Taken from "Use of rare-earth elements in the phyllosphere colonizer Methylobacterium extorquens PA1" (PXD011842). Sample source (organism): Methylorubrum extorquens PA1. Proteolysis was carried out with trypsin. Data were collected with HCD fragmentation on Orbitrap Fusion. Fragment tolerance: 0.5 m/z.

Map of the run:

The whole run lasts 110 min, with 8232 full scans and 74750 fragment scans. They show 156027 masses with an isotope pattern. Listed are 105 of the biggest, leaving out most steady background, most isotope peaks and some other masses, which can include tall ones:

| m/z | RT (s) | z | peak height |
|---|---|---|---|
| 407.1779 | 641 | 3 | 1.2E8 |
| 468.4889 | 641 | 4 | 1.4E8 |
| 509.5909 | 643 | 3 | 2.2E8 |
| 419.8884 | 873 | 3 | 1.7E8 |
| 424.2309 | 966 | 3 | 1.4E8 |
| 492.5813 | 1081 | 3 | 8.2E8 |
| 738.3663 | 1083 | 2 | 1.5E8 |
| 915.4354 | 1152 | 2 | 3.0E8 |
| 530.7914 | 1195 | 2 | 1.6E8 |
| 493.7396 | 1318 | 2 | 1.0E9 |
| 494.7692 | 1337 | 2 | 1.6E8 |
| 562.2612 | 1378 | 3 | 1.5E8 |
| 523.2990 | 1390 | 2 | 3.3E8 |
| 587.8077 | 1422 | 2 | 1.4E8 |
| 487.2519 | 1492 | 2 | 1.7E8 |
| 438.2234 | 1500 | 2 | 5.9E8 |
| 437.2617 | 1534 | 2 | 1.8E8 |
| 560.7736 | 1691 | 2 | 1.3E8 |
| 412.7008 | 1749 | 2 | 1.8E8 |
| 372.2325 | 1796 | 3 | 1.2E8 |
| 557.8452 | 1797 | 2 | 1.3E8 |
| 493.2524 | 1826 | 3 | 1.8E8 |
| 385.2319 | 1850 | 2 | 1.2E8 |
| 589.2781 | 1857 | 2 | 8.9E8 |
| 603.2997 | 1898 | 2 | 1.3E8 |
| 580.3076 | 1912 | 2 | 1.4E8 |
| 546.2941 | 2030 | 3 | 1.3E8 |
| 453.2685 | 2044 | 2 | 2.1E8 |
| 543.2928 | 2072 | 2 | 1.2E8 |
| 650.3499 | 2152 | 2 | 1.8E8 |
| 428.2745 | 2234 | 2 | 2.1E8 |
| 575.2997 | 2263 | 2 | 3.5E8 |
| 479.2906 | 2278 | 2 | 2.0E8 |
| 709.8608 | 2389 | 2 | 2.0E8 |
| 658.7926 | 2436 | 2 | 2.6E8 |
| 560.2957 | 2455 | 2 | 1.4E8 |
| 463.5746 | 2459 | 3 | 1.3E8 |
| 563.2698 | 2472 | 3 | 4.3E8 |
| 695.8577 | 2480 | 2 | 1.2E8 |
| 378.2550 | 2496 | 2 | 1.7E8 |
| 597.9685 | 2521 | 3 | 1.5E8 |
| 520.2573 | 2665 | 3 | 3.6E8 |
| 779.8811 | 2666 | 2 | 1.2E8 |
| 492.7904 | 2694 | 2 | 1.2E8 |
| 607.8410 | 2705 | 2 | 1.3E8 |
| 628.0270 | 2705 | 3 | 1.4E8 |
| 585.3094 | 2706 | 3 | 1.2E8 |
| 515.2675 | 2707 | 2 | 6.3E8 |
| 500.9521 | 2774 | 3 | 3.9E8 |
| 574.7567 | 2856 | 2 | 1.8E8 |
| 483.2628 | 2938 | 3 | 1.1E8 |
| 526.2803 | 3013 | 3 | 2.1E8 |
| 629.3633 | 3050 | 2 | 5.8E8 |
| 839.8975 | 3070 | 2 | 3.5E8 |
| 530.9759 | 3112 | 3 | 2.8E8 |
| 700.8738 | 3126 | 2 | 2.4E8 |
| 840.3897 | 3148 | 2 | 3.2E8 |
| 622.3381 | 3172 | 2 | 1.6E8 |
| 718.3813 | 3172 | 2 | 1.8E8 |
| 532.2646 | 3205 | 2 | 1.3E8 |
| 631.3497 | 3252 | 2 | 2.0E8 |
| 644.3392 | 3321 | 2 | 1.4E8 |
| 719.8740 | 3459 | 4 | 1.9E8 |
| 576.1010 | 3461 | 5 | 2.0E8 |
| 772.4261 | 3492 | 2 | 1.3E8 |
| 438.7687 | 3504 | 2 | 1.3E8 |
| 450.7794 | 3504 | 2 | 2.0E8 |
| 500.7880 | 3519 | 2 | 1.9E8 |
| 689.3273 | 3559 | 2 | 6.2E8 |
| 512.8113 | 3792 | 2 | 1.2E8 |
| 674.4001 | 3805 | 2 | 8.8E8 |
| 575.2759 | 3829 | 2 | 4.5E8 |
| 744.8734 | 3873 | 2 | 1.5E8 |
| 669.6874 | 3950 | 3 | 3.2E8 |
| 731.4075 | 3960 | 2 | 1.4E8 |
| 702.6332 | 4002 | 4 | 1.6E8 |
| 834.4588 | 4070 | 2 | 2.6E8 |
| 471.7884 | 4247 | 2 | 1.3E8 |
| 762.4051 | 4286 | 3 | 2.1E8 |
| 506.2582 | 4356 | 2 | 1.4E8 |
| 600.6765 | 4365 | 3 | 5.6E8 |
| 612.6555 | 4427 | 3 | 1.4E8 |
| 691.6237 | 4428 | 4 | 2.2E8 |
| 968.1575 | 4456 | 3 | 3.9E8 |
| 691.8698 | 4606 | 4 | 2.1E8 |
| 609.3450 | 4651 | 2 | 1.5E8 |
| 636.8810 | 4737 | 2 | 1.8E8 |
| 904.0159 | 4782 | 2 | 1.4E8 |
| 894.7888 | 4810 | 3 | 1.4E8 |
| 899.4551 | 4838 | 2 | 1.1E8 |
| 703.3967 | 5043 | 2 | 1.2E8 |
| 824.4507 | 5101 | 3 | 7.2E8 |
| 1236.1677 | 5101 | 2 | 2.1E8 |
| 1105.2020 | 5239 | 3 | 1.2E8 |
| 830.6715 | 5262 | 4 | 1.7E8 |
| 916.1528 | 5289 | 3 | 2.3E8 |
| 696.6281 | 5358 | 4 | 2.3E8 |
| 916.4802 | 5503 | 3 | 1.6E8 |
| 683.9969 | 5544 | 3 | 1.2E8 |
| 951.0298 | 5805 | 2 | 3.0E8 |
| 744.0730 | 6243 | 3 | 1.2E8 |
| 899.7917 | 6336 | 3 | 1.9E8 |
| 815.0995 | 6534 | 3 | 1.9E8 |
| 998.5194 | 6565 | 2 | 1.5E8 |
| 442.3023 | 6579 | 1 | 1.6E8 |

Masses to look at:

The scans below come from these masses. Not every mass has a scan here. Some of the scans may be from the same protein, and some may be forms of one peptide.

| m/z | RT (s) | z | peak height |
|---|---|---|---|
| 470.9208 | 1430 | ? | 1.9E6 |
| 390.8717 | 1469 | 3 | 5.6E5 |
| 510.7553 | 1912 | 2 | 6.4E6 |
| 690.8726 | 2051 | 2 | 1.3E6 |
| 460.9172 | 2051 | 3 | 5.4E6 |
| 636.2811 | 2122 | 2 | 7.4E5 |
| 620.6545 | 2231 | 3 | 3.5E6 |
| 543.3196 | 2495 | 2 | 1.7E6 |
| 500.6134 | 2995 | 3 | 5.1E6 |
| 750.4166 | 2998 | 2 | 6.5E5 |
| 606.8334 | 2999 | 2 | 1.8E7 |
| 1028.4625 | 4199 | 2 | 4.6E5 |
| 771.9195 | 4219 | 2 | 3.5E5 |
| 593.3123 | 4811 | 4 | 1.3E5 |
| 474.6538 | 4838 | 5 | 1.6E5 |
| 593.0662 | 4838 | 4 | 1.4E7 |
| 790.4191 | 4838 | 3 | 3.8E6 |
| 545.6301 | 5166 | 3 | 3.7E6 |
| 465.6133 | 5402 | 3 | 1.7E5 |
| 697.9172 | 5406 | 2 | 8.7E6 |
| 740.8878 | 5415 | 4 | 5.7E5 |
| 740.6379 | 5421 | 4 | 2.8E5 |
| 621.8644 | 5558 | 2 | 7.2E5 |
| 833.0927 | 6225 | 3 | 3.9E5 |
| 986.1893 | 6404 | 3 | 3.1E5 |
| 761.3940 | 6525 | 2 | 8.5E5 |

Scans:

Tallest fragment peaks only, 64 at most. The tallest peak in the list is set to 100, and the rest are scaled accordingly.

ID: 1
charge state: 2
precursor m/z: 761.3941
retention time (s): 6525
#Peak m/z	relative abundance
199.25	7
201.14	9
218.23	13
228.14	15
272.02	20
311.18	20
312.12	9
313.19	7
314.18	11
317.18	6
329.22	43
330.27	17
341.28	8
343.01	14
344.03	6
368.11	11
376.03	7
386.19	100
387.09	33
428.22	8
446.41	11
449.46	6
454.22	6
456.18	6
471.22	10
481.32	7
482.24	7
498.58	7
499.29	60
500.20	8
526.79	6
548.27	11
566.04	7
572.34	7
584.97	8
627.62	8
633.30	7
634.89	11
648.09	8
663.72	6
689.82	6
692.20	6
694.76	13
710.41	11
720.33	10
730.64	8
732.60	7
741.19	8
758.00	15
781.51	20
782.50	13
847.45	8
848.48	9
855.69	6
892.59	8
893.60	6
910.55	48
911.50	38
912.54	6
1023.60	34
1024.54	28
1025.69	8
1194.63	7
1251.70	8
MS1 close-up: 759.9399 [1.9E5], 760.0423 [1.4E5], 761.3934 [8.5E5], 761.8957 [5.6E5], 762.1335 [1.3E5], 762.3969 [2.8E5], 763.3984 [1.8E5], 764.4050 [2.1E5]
Fragment ions:
218.23  y2
317.18  y3
446.41  y4
710.41  y6
781.51  y7
910.55  y8
1023.60  y9
329.22  b3
386.19  b4
499.29  b5
201.14  y2-17
428.22  y4-18
892.59  y8-18
311.18  b3-18
368.11  b4-18
481.32  b5-18
387.09  b4 iso1
500.20  b5 iso1
893.60  y8-18 iso1
1024.54  y9 iso1
Hits: {"[Carbamyl]-DLGGLIEAYTEVAK": "80%", "anything else": "20%"}

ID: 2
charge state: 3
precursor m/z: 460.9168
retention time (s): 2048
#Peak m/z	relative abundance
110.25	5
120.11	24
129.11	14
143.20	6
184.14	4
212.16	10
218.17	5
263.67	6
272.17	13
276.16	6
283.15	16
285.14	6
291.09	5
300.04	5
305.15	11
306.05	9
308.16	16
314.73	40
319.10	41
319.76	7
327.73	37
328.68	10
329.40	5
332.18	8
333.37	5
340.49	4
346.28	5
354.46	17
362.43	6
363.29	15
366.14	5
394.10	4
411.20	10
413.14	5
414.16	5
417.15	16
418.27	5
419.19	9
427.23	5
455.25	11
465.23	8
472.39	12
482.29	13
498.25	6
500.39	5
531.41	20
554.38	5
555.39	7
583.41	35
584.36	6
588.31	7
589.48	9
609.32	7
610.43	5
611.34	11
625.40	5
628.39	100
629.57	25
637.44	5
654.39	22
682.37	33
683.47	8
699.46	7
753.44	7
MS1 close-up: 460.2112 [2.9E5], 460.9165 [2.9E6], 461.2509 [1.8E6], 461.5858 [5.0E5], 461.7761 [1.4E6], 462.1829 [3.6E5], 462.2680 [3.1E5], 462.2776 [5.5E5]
Fragment ions:
218.17  y2
346.28  y3
531.41  y5
628.39  y6
314.73  y6^2+
699.46  y7
308.16  b3
455.25  b4
583.41  b5
682.37  b6
753.44  b7
129.11  y1-18
611.34  y6-17
143.20  a2
120.11  immonium F
584.36  b5 iso1
629.57  y6 iso1
683.47  b6 iso1
Hits: {"GLHFQVAPNAQAK": "99%"}

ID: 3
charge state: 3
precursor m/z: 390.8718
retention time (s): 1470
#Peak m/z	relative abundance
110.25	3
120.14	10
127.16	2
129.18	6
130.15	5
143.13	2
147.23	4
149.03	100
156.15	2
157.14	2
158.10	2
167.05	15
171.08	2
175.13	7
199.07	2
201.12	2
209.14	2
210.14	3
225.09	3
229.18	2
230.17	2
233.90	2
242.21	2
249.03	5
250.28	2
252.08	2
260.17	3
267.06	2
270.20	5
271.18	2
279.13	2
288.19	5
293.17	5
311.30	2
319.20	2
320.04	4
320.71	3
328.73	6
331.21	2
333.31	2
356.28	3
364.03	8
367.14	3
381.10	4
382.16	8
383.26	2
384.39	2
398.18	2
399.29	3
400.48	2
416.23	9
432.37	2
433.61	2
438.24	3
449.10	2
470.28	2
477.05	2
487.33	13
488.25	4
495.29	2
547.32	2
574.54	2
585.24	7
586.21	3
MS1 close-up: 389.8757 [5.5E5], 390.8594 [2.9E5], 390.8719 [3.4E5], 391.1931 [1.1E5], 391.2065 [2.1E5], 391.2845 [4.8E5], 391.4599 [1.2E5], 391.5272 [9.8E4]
Fragment ions:
175.13  y1
288.19  y2
416.23  y3
487.33  y4
585.24  b5
270.20  y2-18
120.14  immonium F
488.25  y4 iso1
586.21  b5 iso1
Hits: {"FAHNDVAQLR": "99%"}

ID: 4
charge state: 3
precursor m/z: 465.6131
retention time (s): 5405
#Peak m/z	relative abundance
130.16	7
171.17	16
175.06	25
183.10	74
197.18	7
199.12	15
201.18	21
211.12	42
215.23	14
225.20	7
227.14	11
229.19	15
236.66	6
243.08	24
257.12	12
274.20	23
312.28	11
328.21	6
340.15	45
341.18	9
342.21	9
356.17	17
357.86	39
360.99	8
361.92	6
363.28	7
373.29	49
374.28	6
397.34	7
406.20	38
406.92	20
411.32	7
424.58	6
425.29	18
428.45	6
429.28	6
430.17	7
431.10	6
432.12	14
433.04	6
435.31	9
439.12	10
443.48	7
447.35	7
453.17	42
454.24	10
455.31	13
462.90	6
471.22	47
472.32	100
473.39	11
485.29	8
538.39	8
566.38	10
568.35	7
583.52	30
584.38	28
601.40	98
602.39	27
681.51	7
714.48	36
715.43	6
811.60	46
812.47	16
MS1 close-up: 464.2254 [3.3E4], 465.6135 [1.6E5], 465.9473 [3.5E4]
Fragment ions:
175.06  y1
274.20  y2
373.29  y3
472.32  y4
601.40  y5
714.48  y6
357.86  y6^2+
811.60  y7
406.20  y7^2+
462.90  y8^2+
229.19  b2
471.22  b4
681.51  b6
455.31  y4-17
211.12  b2-18
340.15  b3-18
566.38  b5-18
201.18  a2
374.28  y3 iso1
473.39  y4 iso1
602.39  y5 iso1
715.43  y6 iso1
812.47  y7 iso1
Hits: {"EVEIIPLEVVVR": "99%"}

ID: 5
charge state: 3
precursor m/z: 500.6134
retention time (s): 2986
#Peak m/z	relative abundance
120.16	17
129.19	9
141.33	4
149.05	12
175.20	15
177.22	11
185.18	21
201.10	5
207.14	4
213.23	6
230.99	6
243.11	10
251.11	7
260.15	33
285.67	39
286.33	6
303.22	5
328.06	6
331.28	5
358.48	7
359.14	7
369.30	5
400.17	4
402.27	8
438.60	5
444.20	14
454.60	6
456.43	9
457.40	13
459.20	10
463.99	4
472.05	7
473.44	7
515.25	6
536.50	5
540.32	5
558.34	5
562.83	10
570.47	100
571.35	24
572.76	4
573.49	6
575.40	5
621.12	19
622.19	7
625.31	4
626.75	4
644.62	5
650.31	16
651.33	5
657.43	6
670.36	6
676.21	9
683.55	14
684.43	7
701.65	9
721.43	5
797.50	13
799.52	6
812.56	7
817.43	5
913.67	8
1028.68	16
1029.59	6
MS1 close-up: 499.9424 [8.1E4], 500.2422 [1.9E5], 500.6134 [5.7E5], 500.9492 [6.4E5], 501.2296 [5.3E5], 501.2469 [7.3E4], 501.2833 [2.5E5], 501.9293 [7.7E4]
Fragment ions:
175.20  y1
303.22  y2
402.27  y3
473.44  y4
570.47  y5
285.67  y5^2+
683.55  y6
812.56  y7
913.67  y8
1028.68  y9
621.12  y11^2+
260.15  b2
817.43  b7
456.43  y4-17
676.21  y12-18^2+
243.11  b2-17
670.36  b6-18
331.28  a3
684.43  y6 iso1
1029.59  y9 iso1
Hits: {"MQVIDTEIPAVKR": "99%"}

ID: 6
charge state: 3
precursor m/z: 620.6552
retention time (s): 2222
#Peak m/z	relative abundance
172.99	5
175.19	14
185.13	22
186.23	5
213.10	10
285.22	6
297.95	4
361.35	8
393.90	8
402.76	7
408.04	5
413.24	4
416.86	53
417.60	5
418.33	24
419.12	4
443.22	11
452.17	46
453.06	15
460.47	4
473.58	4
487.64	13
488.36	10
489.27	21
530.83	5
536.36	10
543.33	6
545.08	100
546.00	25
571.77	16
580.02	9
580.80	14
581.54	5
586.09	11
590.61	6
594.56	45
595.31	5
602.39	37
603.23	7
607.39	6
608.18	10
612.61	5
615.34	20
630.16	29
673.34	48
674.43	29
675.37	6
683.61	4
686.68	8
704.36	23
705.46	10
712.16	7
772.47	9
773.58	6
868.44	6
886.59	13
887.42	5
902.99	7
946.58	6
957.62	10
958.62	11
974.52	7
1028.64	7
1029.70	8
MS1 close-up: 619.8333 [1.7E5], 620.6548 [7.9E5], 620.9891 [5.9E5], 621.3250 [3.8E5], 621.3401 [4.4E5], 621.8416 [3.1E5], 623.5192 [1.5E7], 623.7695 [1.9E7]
Fragment ions: none made
Hits: unassigned

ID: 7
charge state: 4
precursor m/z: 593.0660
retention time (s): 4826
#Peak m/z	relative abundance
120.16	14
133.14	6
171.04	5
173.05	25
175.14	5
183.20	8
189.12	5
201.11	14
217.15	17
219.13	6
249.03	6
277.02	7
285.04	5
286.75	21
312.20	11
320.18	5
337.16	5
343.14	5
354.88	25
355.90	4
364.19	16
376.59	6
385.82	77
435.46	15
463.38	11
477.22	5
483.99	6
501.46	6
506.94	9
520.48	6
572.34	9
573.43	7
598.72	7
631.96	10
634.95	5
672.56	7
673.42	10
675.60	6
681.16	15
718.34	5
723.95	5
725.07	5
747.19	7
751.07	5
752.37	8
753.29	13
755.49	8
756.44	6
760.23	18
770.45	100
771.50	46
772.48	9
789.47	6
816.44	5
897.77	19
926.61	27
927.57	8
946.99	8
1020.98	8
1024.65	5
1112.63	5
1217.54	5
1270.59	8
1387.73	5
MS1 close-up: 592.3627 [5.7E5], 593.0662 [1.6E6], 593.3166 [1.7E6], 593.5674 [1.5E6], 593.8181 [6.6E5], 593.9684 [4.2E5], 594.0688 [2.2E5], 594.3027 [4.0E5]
Fragment ions:
175.14  y1
572.34  y4
286.75  y4^2+
673.42  y5
337.16  y5^2+
770.45  y6
926.61  y8
520.48  y9^2+
634.95  y11^2+
760.23  y13^2+
506.94  y13^3+
897.77  y15^2+
946.99  y16^2+
631.96  y16^3+
681.16  y17^3+
201.11  b2
477.22  b4
183.20  b2-18
312.20  b3-18
385.82  y10^3+ or y6^2+
435.46  y7^2+ or y3
120.16  immonium F
771.50  y6 iso1
927.57  y8 iso1
Hits: {"ISEFVFQHLNDIGVPTHFIR": "99%"}

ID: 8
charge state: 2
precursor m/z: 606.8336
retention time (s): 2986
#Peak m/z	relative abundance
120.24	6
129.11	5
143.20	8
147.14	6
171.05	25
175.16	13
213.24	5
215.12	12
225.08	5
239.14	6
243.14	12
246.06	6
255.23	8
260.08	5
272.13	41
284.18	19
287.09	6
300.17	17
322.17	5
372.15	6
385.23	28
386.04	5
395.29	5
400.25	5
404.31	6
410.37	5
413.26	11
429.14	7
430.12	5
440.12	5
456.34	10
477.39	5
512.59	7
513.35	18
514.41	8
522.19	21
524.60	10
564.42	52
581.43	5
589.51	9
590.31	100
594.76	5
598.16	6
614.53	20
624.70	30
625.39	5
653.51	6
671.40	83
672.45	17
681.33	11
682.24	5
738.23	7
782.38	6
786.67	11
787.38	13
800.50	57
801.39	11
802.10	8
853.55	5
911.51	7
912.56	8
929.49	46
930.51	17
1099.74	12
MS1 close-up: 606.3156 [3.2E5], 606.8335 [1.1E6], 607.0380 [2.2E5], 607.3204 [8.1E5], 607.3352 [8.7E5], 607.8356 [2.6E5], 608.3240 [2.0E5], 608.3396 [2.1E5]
Fragment ions:
175.16  y1
272.13  y2
385.23  y3
513.35  y4
614.53  y5
671.40  y6
800.50  y7
929.49  y8
1099.74  y10
171.05  b2
284.18  b3
413.26  b4
255.23  y2-17
653.51  y6-18
782.38  y7-18
911.51  y8-18
456.34  y8-18^2+
395.29  b4-18
581.43  b6-18
143.20  a2
386.04  y3 iso1
514.41  y4 iso1
672.45  y6 iso1
801.39  y7 iso1
930.51  y8 iso1
Hits: {"LGLEEGTQLPR": "99%"}

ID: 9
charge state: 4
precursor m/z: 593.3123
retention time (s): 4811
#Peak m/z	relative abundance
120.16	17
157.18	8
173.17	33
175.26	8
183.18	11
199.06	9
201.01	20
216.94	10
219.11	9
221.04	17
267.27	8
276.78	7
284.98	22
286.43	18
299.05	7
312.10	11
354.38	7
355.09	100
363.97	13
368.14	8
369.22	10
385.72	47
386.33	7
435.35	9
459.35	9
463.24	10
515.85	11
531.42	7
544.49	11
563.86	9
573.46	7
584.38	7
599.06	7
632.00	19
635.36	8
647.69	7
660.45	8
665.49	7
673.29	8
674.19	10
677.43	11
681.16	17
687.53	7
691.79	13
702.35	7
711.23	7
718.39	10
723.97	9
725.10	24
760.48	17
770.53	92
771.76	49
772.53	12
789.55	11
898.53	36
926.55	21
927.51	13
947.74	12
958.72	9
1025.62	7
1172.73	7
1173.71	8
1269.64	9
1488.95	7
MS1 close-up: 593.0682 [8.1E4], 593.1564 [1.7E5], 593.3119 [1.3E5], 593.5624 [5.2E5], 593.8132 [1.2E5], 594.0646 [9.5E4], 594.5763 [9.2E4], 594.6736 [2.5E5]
Relative to scan 7, this peptide measures about 0.99 Da heavier. The peaks in common include scan 7's b2, y1, y5, y6, y8, y11^2+, y13^2+ and y17^3+.
Fragment ions:
175.26  y1
435.35  y3
673.29  y5
770.53  y6
926.55  y8
1269.64  y11
635.36  y11^2+
691.79  y12^2+
760.48  y13^2+
599.06  y15^3+
947.74  y16^2+
681.16  y17^3+
201.01  b2
157.18  y1-18
183.18  b2-18
312.10  b3-18
459.35  b4-18
173.17  a2
385.72  y10^3+ or y6^2+
120.16  immonium F
927.51  y8 iso1
Hits: {"ISEFVFQHLN[Deamidated]DIGVPTHFIR": "90%"}

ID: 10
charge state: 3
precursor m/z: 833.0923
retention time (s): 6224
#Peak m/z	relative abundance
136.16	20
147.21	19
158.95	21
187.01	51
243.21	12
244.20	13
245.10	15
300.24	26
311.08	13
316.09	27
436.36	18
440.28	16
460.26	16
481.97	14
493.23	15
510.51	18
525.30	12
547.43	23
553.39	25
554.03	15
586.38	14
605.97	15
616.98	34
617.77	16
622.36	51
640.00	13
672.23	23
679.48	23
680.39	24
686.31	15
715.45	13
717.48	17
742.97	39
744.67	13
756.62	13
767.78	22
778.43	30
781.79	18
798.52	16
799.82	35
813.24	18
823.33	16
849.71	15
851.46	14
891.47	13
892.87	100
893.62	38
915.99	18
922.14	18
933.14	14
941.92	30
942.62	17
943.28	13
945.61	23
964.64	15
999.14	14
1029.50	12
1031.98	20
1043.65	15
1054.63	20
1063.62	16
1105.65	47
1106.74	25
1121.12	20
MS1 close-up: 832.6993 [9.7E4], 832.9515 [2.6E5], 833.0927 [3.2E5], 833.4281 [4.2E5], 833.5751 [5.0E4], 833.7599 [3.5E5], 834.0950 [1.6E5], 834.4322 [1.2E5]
Fragment ions:
147.21  y1
798.52  y8
1105.65  y11
553.39  y11^2+
742.97  y14^2+
799.82  y15^2+
892.87  y16^2+
941.92  y17^2+
187.01  b2
686.31  y13^2+ or a7
136.16  immonium Y
1106.74  y11 iso1
Hits: {"GEADELVWLLEHPPLYTAGTSAK": "90%"}

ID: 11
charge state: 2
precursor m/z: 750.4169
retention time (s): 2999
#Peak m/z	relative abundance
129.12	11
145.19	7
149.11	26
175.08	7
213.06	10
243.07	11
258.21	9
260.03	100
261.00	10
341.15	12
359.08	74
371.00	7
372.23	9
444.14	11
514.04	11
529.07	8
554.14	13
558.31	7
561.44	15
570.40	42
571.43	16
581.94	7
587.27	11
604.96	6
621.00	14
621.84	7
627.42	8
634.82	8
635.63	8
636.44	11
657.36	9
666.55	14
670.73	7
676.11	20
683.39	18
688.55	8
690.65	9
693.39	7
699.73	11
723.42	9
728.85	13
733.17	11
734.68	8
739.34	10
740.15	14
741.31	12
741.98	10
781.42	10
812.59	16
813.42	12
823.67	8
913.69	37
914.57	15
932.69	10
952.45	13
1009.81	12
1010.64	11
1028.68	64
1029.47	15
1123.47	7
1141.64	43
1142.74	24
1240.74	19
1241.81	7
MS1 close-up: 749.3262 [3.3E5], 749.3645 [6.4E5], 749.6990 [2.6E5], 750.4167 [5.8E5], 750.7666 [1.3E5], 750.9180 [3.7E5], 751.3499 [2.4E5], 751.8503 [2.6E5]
Same neutral mass as scan 5, in a different charge state and at about the same time. Recurring here: scan 5's b2, y1, y5, y6, y7, y8, y9 and y11^2+.
Fragment ions:
175.08  y1
570.40  y5
683.39  y6
812.59  y7
913.69  y8
1028.68  y9
1141.64  y10
1240.74  y11
621.00  y11^2+
260.03  b2
359.08  b3
587.27  b5
688.55  b6
1123.47  y10-18
243.07  b2-17
341.15  b3-18
444.14  a4
571.43  y5 iso1
914.57  y8 iso1
1142.74  y10 iso1
1241.81  y11 iso1
Hits: {"MQVIDTEIPAVKR": "99%"}

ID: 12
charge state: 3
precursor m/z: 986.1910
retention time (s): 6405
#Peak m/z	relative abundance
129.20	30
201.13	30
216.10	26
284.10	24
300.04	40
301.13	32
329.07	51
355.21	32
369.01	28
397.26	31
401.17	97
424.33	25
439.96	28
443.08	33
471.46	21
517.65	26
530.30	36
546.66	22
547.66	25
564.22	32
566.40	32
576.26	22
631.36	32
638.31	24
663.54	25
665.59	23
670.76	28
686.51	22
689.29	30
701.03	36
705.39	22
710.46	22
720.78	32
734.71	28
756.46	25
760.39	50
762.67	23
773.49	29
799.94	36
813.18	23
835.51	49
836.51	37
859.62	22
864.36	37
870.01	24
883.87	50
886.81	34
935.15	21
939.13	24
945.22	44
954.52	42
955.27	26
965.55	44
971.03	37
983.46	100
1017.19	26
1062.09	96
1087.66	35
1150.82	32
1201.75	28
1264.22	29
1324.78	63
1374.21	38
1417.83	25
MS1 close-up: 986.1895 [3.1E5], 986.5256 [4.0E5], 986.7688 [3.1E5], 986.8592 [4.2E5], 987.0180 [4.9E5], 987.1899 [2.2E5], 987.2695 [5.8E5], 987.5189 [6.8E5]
Fragment ions:
401.17  y3
530.30  y4
631.36  y5
760.39  y6
859.62  y7
1087.66  y9
201.13  b2
564.22  b5
835.51  b8
665.59  b14^2+
701.03  b15^2+
705.39  b7-17
870.01  b19-18^2+
Hits: {"SLVYTTGLPPASAAAALTALDIVETEPER": "90%"}

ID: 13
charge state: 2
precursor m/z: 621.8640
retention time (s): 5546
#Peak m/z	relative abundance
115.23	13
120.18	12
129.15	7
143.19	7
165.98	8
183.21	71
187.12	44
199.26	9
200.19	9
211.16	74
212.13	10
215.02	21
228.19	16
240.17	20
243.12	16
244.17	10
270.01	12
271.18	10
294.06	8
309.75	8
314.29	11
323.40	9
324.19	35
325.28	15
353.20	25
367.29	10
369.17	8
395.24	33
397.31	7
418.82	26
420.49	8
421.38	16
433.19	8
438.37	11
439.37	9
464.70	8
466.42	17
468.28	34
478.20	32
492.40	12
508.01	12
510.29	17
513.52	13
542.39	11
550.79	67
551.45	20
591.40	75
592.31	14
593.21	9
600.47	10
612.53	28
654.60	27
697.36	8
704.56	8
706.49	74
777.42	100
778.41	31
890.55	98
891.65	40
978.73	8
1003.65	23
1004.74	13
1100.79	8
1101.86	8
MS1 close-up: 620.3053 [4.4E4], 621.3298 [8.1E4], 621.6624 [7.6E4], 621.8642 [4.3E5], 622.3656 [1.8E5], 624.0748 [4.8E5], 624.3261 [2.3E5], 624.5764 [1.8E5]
Fragment ions:
165.98  y1
421.38  y3
478.20  y4
591.40  y5
706.49  y6
777.42  y7
890.55  y8
1003.65  y9
1100.79  y10
550.79  y10^2+
143.19  b2
240.17  b3
353.20  b4
466.42  b5
978.73  b10
115.23  a2
438.37  a5
120.18  immonium F
592.31  y5 iso1
778.41  y7 iso1
891.65  y8 iso1
1004.74  y9 iso1
Hits: {"AAPLLADLGRVF": "99%"}

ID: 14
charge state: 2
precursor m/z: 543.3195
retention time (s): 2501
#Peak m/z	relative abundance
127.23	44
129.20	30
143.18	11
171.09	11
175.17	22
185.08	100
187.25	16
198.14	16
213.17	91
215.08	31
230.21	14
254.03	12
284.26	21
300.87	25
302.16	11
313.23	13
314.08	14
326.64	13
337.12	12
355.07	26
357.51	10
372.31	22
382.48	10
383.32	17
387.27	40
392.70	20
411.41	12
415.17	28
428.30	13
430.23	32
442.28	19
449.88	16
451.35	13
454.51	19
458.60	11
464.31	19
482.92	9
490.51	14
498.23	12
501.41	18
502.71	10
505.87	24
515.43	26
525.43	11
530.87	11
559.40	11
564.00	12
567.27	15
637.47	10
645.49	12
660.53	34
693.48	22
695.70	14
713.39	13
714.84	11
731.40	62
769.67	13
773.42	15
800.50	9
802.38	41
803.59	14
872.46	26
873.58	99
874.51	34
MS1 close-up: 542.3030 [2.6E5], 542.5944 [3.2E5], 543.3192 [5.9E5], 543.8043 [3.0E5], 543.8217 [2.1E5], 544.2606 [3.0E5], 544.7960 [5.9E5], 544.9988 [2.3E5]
Fragment ions:
175.17  y1
430.23  y4
559.40  y5
660.53  y6
731.40  y7
802.38  y8
873.58  y9
213.17  b2
284.26  b3
355.07  b4
337.12  b4-18
185.08  a2
874.51  y9 iso1
Hits: {"VIAAATEALAR": "99%"}

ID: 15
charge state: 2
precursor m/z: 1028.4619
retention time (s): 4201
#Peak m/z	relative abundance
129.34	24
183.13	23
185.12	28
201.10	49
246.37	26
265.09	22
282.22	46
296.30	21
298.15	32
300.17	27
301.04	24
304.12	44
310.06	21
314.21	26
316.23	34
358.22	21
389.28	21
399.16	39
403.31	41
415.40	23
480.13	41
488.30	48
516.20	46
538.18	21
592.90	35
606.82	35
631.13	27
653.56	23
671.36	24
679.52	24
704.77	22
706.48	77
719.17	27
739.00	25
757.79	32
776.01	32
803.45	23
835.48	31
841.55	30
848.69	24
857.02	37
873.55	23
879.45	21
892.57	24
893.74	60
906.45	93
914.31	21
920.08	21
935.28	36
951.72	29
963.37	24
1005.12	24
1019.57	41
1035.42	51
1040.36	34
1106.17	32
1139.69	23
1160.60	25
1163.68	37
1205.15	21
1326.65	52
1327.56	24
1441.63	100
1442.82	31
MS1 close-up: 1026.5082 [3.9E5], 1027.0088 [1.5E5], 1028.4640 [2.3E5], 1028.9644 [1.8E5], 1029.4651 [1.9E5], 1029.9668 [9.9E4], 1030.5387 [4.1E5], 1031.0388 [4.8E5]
Fragment ions:
246.37  y2
706.48  y6
835.48  y7
906.45  y8
1035.42  y9
1163.68  y10
1326.65  y11
1441.63  y12
201.10  b2
316.23  b3
403.31  b4
516.20  b5
893.74  b8
358.22  y3-17
183.13  b2-18
298.15  b3-18
488.30  a5 or y4-18
1019.57  parent-18^2+
1327.56  y11 iso1
1442.82  y12 iso1
Hits: {"VTDSLVDYQEAEAEMEAR": "99%"}

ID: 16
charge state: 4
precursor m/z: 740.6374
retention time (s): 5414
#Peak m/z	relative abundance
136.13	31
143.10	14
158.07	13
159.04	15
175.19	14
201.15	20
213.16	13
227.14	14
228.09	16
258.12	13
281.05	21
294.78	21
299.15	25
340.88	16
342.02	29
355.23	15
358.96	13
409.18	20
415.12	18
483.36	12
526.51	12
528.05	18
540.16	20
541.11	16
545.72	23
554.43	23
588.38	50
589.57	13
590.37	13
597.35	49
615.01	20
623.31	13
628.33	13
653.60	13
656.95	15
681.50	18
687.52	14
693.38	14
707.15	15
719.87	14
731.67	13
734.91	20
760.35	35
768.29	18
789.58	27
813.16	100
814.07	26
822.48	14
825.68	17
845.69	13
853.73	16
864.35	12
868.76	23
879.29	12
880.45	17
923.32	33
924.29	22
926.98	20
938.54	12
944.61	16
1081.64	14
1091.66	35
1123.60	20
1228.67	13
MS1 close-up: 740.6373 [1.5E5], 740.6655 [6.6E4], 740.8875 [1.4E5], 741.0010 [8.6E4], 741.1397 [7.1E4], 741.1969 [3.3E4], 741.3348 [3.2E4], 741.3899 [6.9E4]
Fragment ions:
175.19  y1
588.38  y5
294.78  y5^2+
687.52  y6
944.61  y9
1091.66  y10
1228.67  y11
615.01  y11^2+
707.15  y13^2+
813.16  y15^2+
926.98  y17^2+
825.68  y23^3+
623.31  b5
340.88  b6^2+
880.45  b8
554.43  b10^2+
158.07  y1-17
355.23  b3-18
258.12  a2
159.04  immonium W
589.57  y5 iso1
Hits: {"WVSLHGISLNVEPDLAHFSGIVPC[Carbamidomethyl]GVR": "99%"}

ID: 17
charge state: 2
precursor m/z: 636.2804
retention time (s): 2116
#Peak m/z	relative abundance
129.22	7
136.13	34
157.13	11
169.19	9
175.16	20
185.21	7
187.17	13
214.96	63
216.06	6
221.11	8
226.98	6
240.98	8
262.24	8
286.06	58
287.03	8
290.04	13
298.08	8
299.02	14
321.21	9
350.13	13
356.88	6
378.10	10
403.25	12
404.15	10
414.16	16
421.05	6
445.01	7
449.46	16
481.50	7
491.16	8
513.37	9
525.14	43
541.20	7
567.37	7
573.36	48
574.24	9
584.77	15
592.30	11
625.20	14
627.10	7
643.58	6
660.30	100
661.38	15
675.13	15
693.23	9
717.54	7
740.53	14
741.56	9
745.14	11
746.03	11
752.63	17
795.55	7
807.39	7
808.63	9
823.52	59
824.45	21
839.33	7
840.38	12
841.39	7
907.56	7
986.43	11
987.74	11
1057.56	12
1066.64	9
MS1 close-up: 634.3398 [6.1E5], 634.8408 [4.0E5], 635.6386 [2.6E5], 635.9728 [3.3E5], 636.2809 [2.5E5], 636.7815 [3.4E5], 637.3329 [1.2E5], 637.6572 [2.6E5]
Fragment ions:
175.16  y1
290.04  y2
573.36  y5
660.30  y6
823.52  y7
986.43  y8
1057.56  y9
214.96  b2
286.06  b3
449.46  b4
157.13  y1-18
187.17  a2
136.13  immonium Y
574.24  y5 iso1
661.38  y6 iso1
824.45  y7 iso1
Hits: {"VDAYYSPADDR": "99%"}

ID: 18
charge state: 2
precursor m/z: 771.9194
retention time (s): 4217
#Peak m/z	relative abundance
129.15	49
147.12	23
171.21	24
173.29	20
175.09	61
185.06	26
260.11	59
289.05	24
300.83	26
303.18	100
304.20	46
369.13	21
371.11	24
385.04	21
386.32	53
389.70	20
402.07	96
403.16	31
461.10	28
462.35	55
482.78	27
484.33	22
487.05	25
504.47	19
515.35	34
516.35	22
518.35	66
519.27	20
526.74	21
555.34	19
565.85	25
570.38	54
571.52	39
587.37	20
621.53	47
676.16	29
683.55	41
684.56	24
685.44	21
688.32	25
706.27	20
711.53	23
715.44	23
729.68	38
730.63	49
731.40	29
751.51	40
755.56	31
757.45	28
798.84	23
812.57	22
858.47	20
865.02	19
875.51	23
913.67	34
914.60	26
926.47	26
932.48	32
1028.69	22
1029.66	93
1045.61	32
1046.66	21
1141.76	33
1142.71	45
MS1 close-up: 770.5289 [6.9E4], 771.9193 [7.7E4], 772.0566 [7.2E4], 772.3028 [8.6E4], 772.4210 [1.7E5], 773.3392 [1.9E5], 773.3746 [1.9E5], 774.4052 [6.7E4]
Fragment ions: none made
Hits: none found

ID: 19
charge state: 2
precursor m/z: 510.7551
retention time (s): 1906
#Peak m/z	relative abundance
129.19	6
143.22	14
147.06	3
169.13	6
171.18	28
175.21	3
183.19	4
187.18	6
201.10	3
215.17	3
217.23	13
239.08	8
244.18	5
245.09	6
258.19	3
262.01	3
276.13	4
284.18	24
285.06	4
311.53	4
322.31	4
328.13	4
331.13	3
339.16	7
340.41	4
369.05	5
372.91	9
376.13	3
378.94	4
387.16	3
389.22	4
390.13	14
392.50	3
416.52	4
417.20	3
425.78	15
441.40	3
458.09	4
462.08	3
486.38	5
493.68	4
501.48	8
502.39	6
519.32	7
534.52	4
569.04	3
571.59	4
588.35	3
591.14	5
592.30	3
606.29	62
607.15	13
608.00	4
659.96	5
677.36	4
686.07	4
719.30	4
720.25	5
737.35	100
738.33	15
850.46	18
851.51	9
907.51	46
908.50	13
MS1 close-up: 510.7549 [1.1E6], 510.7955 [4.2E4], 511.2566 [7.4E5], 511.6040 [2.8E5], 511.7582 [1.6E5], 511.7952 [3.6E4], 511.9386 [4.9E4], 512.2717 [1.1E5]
Fragment ions:
276.13  y2
390.13  y3
519.32  y4
606.29  y5
737.35  y6
850.46  y7
425.78  y7^2+
907.51  y8
171.18  b2
284.18  b3
129.19  y1-18
258.19  y2-18
588.35  y5-18
719.30  y6-18
143.22  a2
607.15  y5 iso1
738.33  y6 iso1
851.51  y7 iso1
908.50  y8 iso1
Hits: {"LGIMSENEK": "99%"}

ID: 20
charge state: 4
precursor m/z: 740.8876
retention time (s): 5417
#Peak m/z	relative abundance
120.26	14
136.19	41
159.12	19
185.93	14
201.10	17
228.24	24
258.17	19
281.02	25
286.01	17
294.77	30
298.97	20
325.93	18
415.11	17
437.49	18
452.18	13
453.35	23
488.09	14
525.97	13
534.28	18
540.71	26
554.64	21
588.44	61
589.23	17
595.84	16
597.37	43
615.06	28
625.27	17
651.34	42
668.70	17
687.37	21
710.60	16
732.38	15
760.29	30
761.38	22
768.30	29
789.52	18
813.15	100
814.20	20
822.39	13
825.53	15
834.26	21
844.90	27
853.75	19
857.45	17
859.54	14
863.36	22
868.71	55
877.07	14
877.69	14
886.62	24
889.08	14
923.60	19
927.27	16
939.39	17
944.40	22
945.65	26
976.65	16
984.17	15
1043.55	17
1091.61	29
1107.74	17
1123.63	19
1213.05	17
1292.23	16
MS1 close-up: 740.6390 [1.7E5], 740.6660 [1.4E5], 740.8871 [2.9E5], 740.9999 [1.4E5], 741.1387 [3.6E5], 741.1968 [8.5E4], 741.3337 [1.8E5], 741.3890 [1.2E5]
Fragment ions:
588.44  y5
294.77  y5^2+
687.37  y6
857.45  y8
944.40  y9
1091.61  y10
615.06  y11^2+
813.15  y15^2+
877.69  y16^2+
927.27  y17^2+
984.17  y18^2+
1107.74  b10
668.70  b12^2+
868.71  y16-18^2+
258.17  a2
120.26  immonium F
159.12  immonium W
Hits: {"WVSLHGISLNVEPDLAHFSGIVPC[Carbamidomethyl]GVR picked at isotope +1": "99%"}

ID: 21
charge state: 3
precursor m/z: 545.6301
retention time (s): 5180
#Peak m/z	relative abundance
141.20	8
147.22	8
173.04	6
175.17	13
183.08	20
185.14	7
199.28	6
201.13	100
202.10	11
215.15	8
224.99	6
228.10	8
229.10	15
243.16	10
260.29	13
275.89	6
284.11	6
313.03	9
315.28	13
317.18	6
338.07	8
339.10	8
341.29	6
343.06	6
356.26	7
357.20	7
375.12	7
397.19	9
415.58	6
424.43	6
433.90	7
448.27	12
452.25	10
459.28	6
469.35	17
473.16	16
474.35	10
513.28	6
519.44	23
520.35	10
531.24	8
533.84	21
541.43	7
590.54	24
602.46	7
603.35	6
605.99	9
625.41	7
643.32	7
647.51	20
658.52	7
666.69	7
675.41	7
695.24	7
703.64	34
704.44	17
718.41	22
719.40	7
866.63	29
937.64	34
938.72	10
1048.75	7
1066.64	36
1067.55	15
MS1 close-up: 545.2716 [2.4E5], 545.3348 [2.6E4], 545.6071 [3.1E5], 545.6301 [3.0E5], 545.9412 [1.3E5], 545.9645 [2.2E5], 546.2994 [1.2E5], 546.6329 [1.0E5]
Fragment ions:
175.17  y1
473.16  y4
602.46  y5
703.64  y6
866.63  y7
433.90  y7^2+
937.64  y8
469.35  y8^2+
1066.64  y9
533.84  y9^2+
590.54  y10^2+
675.41  y12^2+
229.10  b2
201.13  a2
315.28  a4
541.43  a6
704.44  y6 iso1
938.72  y8 iso1
1067.55  y9 iso1
Hits: {"DLGGLIEAYTEVAKR": "99%"}

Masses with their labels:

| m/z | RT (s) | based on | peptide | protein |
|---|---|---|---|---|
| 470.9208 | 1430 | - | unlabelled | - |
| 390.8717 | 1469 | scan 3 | FAHNDVAQLR | Mext_0857 (or a close relative) |
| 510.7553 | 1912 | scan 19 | LGIMSENEK | purC |
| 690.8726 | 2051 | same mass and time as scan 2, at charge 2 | GLHFQVAPNAQAK | rfbC |
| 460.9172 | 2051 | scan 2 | GLHFQVAPNAQAK | rfbC |
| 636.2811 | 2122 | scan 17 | VDAYYSPADDR | rfbC |
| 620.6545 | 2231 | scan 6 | unlabelled | - |
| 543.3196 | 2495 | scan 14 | VIAAATEALAR | Mext_0857 (or a close relative) |
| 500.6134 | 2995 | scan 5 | MQVIDTEIPAVKR | rfbC |
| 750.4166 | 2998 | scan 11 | MQVIDTEIPAVKR | rfbC |
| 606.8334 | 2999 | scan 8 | LGLEEGTQLPR | purC |
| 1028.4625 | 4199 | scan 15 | VTDSLVDYQEAEAEMEAR | lipB |
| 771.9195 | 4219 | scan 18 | unlabelled | - |
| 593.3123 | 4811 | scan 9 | ISEFVFQHLN[Deamidated]DIGVPTHFIR | purC |
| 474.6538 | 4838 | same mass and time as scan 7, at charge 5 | ISEFVFQHLNDIGVPTHFIR | purC |
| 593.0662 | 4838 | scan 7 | ISEFVFQHLNDIGVPTHFIR | purC |
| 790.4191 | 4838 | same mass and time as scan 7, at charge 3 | ISEFVFQHLNDIGVPTHFIR | purC |
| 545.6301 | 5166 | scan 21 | DLGGLIEAYTEVAKR | purC |
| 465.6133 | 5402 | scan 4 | EVEIIPLEVVVR | purC |
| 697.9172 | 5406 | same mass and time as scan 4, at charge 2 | EVEIIPLEVVVR | purC |
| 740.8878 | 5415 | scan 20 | WVSLHGISLNVEPDLAHFSGIVPC[Carbamidomethyl]GVR picked at isotope +1 | lipB |
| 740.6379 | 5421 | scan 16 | WVSLHGISLNVEPDLAHFSGIVPC[Carbamidomethyl]GVR | lipB |
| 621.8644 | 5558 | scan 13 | AAPLLADLGRVF | rfbC |
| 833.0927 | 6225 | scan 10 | GEADELVWLLEHPPLYTAGTSAK | lipB |
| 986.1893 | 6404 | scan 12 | SLVYTTGLPPASAAAALTALDIVETEPER | Mext_0857 |
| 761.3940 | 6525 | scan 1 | [Carbamyl]-DLGGLIEAYTEVAK (uncertain) | purC, if the peptide is right |

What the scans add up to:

- Scans 2, 5, 11, 13 and 17: 4 peptides of dTDP-4-dehydrorhamnose 3,5-epimerase (rfbC, A0AAX3WLI8, Methylorubrum extorquens). These scans cover residues 1-13, 60-72, 134-144 and 172-183 of its 183 residues.
- Scans 3, 12 and 14: 3 peptides of 8-amino-7-oxononanoate synthase (Mext_0857, A9W106, Methylorubrum extorquens). These scans cover residues 64-74, 156-165 and 260-288 of its 383 residues. 2 of the peptides could also come from a close relative.
- Scans 4, 7, 8, 9, 19 and 21: 5 peptides of Phosphoribosylaminoimidazole-succinocarboxamide synthase (purC, B7L1X6, Methylorubrum extorquens). These scans cover residues 63-82, 93-104, 115-125 and 231-254 of its 264 residues. Scan 1 may belong here too.
- Scans 10, 15, 16 and 20: 3 peptides of Octanoyltransferase (lipB, A0AAX3WQJ5, Methylorubrum extorquens). These scans cover residues 19-36, 43-65 and 165-191 of its 230 residues.